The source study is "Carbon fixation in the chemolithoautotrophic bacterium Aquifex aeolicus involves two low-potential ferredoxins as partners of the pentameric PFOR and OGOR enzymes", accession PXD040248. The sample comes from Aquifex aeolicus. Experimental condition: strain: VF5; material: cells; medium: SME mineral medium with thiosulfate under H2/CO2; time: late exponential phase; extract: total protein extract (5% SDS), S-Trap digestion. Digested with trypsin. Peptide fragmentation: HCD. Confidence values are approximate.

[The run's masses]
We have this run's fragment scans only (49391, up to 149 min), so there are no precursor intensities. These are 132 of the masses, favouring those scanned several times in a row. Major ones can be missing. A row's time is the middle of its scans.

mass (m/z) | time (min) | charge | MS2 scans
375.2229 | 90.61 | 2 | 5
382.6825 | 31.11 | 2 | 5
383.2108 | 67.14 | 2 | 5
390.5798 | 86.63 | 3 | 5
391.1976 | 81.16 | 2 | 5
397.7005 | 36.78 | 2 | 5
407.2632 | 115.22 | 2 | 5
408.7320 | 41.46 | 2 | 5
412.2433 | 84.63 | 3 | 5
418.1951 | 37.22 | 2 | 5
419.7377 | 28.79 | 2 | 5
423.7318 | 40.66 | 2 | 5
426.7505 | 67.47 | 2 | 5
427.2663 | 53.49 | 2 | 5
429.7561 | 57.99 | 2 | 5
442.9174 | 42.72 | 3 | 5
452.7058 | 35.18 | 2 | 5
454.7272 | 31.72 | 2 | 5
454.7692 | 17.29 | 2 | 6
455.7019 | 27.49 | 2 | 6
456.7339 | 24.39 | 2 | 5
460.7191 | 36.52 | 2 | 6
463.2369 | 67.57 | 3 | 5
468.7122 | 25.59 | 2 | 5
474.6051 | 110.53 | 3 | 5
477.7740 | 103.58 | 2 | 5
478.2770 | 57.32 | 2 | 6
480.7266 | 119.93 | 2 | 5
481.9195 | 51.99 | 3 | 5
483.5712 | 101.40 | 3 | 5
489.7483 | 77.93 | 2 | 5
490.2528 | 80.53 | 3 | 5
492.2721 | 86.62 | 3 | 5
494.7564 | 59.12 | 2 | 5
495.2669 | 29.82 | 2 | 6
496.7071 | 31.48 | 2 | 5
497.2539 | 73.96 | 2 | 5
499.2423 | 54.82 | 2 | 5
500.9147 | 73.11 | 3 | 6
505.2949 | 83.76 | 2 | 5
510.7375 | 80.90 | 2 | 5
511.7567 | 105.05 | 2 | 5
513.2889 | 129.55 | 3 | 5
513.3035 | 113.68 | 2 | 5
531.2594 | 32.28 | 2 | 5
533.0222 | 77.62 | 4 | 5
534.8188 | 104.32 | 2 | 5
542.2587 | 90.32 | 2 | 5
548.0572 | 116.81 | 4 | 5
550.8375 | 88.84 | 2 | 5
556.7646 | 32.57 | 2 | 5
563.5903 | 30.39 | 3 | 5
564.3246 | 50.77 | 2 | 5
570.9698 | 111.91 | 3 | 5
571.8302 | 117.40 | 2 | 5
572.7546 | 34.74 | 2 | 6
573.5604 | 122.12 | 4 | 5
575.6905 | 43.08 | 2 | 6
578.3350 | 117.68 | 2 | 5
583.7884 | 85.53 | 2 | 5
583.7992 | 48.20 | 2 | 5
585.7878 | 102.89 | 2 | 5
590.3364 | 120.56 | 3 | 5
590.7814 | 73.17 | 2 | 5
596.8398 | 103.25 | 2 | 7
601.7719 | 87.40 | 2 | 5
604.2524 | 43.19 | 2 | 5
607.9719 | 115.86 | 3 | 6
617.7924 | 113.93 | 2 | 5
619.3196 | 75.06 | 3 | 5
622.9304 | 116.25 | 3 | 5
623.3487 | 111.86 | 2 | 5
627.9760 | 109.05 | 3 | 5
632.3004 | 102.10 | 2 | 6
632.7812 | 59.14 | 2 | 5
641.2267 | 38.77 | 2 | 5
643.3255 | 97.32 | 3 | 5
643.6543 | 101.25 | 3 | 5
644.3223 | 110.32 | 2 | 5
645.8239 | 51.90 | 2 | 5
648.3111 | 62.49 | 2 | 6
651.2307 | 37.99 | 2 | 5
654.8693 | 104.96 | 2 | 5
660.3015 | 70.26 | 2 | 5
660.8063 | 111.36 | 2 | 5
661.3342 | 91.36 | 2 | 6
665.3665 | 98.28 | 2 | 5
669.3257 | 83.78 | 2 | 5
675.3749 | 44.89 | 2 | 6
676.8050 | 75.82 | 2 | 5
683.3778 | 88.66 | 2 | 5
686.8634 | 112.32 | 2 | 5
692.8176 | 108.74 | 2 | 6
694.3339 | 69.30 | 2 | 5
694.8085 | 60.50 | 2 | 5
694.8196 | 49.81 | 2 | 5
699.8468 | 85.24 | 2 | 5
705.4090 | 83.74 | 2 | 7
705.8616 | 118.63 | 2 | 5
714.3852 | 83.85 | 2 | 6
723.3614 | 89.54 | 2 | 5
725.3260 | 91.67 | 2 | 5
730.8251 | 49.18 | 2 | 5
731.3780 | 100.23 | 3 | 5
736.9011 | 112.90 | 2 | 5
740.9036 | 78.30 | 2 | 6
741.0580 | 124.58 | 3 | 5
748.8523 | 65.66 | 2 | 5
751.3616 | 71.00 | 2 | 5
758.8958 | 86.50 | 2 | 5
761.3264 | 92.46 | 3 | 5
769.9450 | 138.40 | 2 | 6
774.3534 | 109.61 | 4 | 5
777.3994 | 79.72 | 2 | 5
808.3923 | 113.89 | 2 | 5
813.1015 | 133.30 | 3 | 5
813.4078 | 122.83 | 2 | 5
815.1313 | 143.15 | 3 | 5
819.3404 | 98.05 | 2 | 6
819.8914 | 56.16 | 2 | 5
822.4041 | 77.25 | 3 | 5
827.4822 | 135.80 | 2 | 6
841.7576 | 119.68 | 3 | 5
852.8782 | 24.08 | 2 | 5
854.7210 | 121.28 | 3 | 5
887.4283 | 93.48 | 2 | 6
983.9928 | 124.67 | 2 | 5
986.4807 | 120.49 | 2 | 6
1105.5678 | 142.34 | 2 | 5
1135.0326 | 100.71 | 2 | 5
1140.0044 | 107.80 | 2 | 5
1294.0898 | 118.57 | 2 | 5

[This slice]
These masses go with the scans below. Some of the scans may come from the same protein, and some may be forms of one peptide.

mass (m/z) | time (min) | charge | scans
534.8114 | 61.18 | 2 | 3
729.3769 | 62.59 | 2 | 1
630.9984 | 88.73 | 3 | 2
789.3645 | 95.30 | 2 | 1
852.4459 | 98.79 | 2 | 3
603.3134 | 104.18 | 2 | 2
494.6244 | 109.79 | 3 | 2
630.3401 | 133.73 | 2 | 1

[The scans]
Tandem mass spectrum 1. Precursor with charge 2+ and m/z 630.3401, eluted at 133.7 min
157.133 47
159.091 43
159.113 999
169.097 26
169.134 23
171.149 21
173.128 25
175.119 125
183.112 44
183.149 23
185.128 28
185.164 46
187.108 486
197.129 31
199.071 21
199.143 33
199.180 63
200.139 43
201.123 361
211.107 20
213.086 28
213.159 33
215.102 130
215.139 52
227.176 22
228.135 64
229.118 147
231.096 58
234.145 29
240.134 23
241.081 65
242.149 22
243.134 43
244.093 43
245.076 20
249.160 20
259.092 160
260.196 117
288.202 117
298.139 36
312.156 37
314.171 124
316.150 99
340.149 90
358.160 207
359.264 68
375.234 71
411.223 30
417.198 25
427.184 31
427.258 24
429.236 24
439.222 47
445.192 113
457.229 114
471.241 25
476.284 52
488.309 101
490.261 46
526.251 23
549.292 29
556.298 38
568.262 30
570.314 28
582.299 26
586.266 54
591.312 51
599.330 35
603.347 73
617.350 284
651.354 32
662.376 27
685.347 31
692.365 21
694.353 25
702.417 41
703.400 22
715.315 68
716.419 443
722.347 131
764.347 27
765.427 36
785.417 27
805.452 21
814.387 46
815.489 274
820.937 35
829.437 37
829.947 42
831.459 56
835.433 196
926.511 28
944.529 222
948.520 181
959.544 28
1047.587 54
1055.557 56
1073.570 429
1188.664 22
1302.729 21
Ranking:
1) SVEEVVEEVLK, probability 0.99
Protein: Cytidylate kinase (cmk, O67907)
Assignments: 159.113 = a2, 169.097 = b2-H2O, 171.149 = int VV-CO, 185.164 = int VL-CO, 187.108 = b2, 199.143 = int VV, 213.159 = int VL, 231.096 = int EE-CO, 241.081 = int EE-H2O, 259.092 = int EE, 260.196 = y2, 298.139 = b3-H2O, 316.150 = b3, 359.264 = y3, 417.198 = a4, 427.184 = b4-H2O, 445.192 = b4, 457.229 = int VEEV, 471.241 = int EEVL, 488.309 = y4, 526.251 = b5-H2O, 617.350 = y5, 716.419 = y6, 815.489 = y7, 926.511 = y8-H2O, 944.529 = y8, 1055.557 = y9-H2O, 1073.570 = y9
Another precursor seems to contribute: DLENLNLDKEVLDSIR [z=3] - 175.119 = y1, 229.118 = b2, 288.202 = y2, 358.160 = b3, 375.234 = y3, 490.261 = y4, 603.347 = y5, 702.417 = y6, 831.459 = y7, 959.544 = y8

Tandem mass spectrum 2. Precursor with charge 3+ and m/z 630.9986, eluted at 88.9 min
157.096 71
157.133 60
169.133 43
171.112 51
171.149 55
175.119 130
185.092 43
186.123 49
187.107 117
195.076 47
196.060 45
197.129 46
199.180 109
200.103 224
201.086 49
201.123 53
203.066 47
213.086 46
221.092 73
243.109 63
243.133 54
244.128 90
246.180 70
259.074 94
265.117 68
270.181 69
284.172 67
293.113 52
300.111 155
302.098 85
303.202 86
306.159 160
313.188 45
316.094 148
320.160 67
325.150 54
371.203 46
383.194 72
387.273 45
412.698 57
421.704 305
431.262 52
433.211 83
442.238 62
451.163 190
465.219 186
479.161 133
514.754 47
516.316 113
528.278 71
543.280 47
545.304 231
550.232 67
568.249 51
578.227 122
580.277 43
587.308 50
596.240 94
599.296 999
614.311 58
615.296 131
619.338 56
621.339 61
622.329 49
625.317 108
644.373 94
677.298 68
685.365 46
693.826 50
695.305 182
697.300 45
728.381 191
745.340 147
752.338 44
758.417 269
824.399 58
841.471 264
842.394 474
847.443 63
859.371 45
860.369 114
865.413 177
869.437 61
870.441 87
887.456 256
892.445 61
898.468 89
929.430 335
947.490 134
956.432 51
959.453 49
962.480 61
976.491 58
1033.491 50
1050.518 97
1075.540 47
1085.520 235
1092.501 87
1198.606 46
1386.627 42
Ranking:
1) LLKDEELYENVNQGVK, probability 0.99
Protein: Uncharacterized protein aq_493 (aq_493, O66783)
Assignments: 169.133 = b3-H2O^2, 199.180 = a2, 246.180 = y2, 303.202 = y3, 371.203 = y7-NH3^2, 431.262 = y4, 528.278 = y5-NH3, 545.304 = y5, 625.317 = precursor-NH3^3, 644.373 = y6, 728.381 = b6, 758.417 = y7, 824.399 = y14-NH3^2, 841.471 = b7, 869.437 = y8-H2O, 870.441 = y8-NH3, 887.456 = y8, 1033.491 = y9-NH3, 1050.518 = y9
Another precursor seems to contribute: EM(ox)GYVVIGVSPDSTASHK [z=3] - 284.172 = y2, 442.238 = y4, 596.240 = b5, 695.305 = b6, 842.394 = y8, 865.413 = b8, 929.430 = y9, 1085.520 = y11, 1198.606 = y12

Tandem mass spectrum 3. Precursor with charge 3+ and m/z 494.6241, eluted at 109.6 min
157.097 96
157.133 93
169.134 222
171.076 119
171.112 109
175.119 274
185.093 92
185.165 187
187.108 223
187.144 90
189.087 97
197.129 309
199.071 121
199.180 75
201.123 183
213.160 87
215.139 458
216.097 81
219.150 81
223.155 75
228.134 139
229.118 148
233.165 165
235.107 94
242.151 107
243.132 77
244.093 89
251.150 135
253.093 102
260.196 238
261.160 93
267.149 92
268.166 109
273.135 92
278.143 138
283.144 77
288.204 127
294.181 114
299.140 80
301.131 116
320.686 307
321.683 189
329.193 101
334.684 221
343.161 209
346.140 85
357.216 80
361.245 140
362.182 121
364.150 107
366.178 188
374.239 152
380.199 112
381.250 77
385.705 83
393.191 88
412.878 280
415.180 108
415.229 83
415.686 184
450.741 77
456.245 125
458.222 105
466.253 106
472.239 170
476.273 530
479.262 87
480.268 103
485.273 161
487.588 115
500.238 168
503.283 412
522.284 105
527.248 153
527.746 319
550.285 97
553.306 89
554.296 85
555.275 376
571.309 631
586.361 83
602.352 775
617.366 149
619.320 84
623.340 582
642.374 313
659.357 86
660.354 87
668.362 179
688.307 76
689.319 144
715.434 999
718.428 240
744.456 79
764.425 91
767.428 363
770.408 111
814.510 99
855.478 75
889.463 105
Ranking:
1) VKDDLPVLVENLK, probability 0.99
Protein: Uncharacterized protein aq_493 (aq_493, O66783)
Assignments: 260.196 = y2, 334.684 = b6^2, 343.161 = int VEN, 357.216 = y3-NH3, 374.239 = y3, 456.245 = int LVEN, 458.222 = b4, 472.239 = int KDDL, 485.273 = y4-H2O, 503.283 = y4, 571.309 = b5, 602.352 = y5, 668.362 = b6, 715.434 = y6, 767.428 = b7, 814.510 = y7

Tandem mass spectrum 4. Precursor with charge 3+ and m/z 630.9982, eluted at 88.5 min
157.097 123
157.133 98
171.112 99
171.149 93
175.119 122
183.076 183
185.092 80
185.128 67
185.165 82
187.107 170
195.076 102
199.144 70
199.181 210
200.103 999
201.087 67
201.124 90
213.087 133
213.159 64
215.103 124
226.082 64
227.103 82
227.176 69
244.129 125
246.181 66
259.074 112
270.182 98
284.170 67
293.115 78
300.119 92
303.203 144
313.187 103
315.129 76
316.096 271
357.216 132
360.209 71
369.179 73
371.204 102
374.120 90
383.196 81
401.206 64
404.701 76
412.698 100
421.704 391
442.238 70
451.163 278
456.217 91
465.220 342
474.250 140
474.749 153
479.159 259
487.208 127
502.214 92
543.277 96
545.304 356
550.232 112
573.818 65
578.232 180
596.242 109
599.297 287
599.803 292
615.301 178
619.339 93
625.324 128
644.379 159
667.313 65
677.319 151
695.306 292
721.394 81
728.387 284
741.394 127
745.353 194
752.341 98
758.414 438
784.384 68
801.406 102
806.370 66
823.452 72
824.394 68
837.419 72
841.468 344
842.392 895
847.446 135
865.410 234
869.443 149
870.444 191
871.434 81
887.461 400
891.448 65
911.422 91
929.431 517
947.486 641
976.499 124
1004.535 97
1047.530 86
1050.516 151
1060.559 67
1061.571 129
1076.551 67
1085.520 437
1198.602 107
The same precursor as scan 2 and at about the same time. Recurring here: scan 2's b7, y2, y3, y5, y6, y7, y8 and y9.
Ranking:
1) LLKDEELYENVNQGVK, probability 0.99
Protein: Uncharacterized protein aq_493 (aq_493, O66783)
Assignments: 199.181 = a2, 227.176 = b2, 246.181 = y2, 303.203 = y3, 357.216 = int LKD, 371.204 = y7-NH3^2, 374.120 = int DEE, 456.217 = int NVNQ, 502.214 = int KDEE, 545.304 = y5, 615.301 = b10-H2O^2, 625.324 = precursor-NH3^3, 644.379 = y6, 728.387 = b6, 741.394 = y7-NH3, 758.414 = y7, 823.452 = b7-H2O, 824.394 = y14-NH3^2, 841.468 = b7, 869.443 = y8-H2O, 870.444 = y8-NH3, 887.461 = y8, 1004.535 = b8, 1050.516 = y9
Another precursor seems to contribute: EM(ox)GYVVIGVSPDSTASHK [z=3] - 284.170 = y2, 442.238 = y4, 596.242 = b5, 695.306 = b6, 745.353 = y7, 865.410 = b8, 929.431 = y9, 1085.520 = y11, 1198.602 = y12

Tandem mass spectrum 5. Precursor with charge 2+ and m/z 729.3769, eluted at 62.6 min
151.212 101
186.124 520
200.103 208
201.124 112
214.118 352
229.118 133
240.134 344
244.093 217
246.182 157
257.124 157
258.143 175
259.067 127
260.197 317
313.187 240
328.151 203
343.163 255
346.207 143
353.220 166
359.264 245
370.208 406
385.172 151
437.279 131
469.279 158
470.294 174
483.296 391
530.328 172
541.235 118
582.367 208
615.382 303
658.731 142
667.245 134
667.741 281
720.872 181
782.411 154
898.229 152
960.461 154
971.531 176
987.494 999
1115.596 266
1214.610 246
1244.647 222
Ranking:
1) NVEKPEDAESVLK, probability 0.60
Protein: Malonyl CoA-acyl carrier protein transacylase (fabD, O67041), if the peptide is right
Assignments: 186.124 = a2, 214.118 = b2, 260.197 = y2, 343.163 = b3, 359.264 = y3, 541.235 = b10-H2O^2, 720.872 = precursor-NH3^2, 987.494 = y9, 1115.596 = y10, 1244.647 = y11

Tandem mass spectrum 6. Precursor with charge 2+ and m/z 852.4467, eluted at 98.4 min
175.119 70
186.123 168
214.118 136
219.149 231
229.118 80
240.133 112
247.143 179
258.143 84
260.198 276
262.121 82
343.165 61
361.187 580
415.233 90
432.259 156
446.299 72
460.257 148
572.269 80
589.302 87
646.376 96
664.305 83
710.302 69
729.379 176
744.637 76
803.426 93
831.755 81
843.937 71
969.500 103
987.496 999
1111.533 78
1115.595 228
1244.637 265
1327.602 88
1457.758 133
Ranking:
1) VFNVEKPEDAESVLK, probability 0.99
Protein: Malonyl CoA-acyl carrier protein transacylase (fabD, O67041)
Assignments: 186.123 = int NV-CO, 214.118 = int NV, 219.149 = a2, 229.118 = int VE, 240.133 = int EK-H2O, 247.143 = b2, 258.143 = int EK, 260.198 = y2, 262.121 = int FN, 361.187 = b3, 432.259 = a4, 446.299 = y4, 460.257 = b4, 572.269 = b5-NH3, 589.302 = b5, 646.376 = y6, 664.305 = b12-H2O^2, 729.379 = y13^2, 843.937 = precursor-NH3^2, 969.500 = y9-H2O, 987.496 = y9, 1111.533 = b10-H2O, 1115.595 = y10, 1244.637 = y11, 1327.602 = b12-H2O, 1457.758 = y13

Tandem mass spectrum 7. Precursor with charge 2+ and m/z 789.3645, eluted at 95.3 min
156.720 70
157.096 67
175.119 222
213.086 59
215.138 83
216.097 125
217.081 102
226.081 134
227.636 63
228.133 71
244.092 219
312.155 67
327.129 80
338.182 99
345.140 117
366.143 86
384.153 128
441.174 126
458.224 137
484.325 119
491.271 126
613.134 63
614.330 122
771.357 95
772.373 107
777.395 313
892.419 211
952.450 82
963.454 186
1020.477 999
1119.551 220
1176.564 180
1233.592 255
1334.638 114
Ranking:
1) ENTGGVGADYYIYR, probability 0.99
Protein: Uncharacterized protein aq_493 (aq_493, O66783)
Assignments: 157.096 = int GV, 175.119 = y1, 216.097 = a2, 226.081 = b2-H2O, 228.133 = int VGA, 244.092 = b2, 327.129 = b3-H2O, 338.182 = y2, 345.140 = b3, 384.153 = b4-H2O, 441.174 = b5-H2O, 614.330 = y4, 777.395 = y5, 892.419 = y6, 963.454 = y7, 1020.477 = y8, 1119.551 = y9, 1176.564 = y10, 1233.592 = y11, 1334.638 = y12

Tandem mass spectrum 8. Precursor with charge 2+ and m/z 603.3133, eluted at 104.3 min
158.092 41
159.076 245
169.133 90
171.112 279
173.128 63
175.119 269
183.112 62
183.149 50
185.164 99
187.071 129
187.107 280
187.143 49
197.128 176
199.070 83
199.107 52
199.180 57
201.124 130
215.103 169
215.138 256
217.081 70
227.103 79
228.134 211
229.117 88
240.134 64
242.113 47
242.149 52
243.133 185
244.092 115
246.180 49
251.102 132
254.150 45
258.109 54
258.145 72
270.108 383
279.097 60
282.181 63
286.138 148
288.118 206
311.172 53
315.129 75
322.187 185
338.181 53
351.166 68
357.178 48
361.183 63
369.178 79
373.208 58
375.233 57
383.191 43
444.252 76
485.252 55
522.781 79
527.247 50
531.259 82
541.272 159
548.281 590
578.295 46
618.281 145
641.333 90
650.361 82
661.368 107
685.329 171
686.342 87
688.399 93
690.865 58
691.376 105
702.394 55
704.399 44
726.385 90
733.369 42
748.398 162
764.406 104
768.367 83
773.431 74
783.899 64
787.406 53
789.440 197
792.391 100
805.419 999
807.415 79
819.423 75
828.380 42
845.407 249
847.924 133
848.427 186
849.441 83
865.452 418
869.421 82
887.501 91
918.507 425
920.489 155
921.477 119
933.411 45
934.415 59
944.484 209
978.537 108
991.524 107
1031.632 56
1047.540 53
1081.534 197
Ranking:
1) ASELGSIPEFR, probability 0.99
Protein: Cytidylate kinase (cmk, O67907)
Assignments: 158.092 = y1-NH3, 159.076 = b2, 175.119 = y1, 240.134 = int LGS-H2O, 258.145 = int LGS, 270.108 = b3-H2O, 288.118 = b3, 322.187 = y2, 383.191 = b4-H2O, 527.247 = b6-H2O, 531.259 = y4-NH3, 548.281 = y4, 661.368 = y5, 748.398 = y6, 787.406 = y7-H2O, 805.419 = y7, 918.507 = y8, 1047.540 = y9

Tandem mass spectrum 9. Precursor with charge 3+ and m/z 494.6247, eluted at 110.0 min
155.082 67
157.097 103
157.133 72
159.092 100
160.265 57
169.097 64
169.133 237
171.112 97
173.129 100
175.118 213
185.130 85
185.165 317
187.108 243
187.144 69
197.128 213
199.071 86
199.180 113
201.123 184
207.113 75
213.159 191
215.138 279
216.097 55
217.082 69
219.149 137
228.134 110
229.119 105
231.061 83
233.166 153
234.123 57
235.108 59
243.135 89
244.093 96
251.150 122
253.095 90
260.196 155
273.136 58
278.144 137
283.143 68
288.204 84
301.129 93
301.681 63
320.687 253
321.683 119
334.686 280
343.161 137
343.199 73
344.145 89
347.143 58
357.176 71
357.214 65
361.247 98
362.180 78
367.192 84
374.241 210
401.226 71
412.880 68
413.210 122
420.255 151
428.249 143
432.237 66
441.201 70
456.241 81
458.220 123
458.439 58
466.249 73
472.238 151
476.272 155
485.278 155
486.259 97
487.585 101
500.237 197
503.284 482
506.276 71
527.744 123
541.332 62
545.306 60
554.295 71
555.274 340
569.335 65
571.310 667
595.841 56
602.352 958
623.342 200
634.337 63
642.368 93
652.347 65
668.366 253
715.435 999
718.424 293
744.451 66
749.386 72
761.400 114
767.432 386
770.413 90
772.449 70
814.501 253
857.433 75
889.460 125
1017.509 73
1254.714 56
Same precursor as scan 3 and at about the same time. The peaks in common include that scan's b6^2, b7, y2, y3, y4, y5, y6 and y7.
Ranking:
1) VKDDLPVLVENLK, probability 0.99
Protein: Uncharacterized protein aq_493 (aq_493, O66783)
Assignments: 260.196 = y2, 301.681 = y5^2, 334.686 = b6^2, 343.161 = int VEN, 343.199 = b3, 344.145 = int DDL, 357.176 = int ENL, 357.214 = y3-NH3, 374.241 = y3, 441.201 = b4-NH3, 458.220 = b4, 485.278 = y4-H2O, 486.259 = y4-NH3, 503.284 = y4, 571.310 = b5, 602.352 = y5, 668.366 = b6, 715.435 = y6, 767.432 = b7, 814.501 = y7, 1254.714 = y11

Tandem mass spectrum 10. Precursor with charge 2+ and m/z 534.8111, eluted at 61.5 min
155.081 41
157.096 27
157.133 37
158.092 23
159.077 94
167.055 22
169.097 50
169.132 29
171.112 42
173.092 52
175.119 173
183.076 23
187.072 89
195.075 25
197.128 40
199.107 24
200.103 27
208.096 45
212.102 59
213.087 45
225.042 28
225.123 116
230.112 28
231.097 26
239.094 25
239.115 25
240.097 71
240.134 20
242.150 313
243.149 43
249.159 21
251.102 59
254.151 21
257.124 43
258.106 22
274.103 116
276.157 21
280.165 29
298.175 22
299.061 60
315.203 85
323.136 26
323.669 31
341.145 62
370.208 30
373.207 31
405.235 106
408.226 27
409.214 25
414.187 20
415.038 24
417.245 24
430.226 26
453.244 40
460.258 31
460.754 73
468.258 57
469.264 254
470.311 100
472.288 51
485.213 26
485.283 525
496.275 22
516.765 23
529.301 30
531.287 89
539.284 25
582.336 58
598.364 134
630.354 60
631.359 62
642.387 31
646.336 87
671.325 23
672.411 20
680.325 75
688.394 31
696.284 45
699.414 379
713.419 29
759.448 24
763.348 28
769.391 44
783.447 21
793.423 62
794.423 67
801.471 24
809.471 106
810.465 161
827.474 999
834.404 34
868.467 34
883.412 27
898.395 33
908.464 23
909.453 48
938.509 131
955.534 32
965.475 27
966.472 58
Ranking:
1) IQQTLPNVR, probability 0.99
Protein: Malonyl CoA-acyl carrier protein transacylase (fabD, O67041)
Assignments: 158.092 = y1-NH3, 175.119 = y1, 212.102 = int PN, 225.123 = b2-NH3, 230.112 = int QT, 242.150 = b2, 257.124 = int QQ, 370.208 = b3, 405.235 = y7-H2O^2, 453.244 = b4-H2O, 468.258 = y4-NH3, 469.264 = y8-H2O^2, 485.283 = y4, 598.364 = y5, 699.414 = y6, 827.474 = y7, 938.509 = y8-NH3, 955.534 = y8

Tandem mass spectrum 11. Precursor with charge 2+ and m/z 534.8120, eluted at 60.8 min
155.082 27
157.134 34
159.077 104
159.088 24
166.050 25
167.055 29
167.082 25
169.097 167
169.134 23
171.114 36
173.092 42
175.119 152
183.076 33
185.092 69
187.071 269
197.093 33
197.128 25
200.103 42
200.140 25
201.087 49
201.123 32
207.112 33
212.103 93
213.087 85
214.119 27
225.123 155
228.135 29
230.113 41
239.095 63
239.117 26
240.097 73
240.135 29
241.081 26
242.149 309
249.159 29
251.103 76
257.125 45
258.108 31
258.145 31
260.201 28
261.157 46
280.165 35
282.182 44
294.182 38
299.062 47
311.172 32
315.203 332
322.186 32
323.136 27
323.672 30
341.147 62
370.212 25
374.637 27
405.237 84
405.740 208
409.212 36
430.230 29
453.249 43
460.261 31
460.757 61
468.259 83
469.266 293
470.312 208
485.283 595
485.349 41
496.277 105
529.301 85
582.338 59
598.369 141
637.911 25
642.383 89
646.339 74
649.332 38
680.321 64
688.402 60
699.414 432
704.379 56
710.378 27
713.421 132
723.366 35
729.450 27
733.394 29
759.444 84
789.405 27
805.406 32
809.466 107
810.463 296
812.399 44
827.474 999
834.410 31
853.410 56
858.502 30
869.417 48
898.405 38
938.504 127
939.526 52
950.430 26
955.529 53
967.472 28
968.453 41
Same precursor as scan 10. Recurring here: that scan's b2, b3, y1, y4, y5, y6, y7 and y8.
Ranking:
1) IQQTLPNVR, probability 0.99
Protein: Malonyl CoA-acyl carrier protein transacylase (fabD, O67041)
Assignments: 175.119 = y1, 212.103 = int PN, 214.119 = int NV, 225.123 = b2-NH3, 230.113 = int QT, 242.149 = b2, 257.125 = int QQ, 311.172 = int PNV, 370.212 = b3, 405.237 = y7-H2O^2, 453.249 = b4-H2O, 468.259 = y4-NH3, 469.266 = y8-H2O^2, 485.283 = y4, 598.369 = y5, 699.414 = y6, 809.466 = y7-H2O, 827.474 = y7, 938.504 = y8-NH3, 955.529 = y8

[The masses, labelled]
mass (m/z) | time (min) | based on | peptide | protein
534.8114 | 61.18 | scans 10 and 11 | IQQTLPNVR | fabD
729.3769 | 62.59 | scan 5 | NVEKPEDAESVLK (uncertain) | fabD, if the peptide is right
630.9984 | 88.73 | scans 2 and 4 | LLKDEELYENVNQGVK | aq_493
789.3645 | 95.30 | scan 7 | ENTGGVGADYYIYR | aq_493
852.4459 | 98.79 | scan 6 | VFNVEKPEDAESVLK | fabD
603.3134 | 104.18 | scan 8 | ASELGSIPEFR | cmk
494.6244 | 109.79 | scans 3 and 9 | VKDDLPVLVENLK | aq_493
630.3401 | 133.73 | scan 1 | SVEEVVEEVLK | cmk

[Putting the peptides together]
- Scans 1 and 8: 2 peptides of Cytidylate kinase (cmk, O67907). These scans cover residues 92-102 and 200-210 of its 222 residues.
- Scans 2, 3, 4, 7 and 9: 3 peptides of Uncharacterized protein aq_493 (aq_493, O66783). These scans cover residues 48-60, 115-130 and 229-242 of its 322 residues.
- Scans 6, 10 and 11: 2 peptides of Malonyl CoA-acyl carrier protein transacylase (fabD, O67041). These scans cover residues 300-323 of its 326 residues. Scan 5 may belong here too.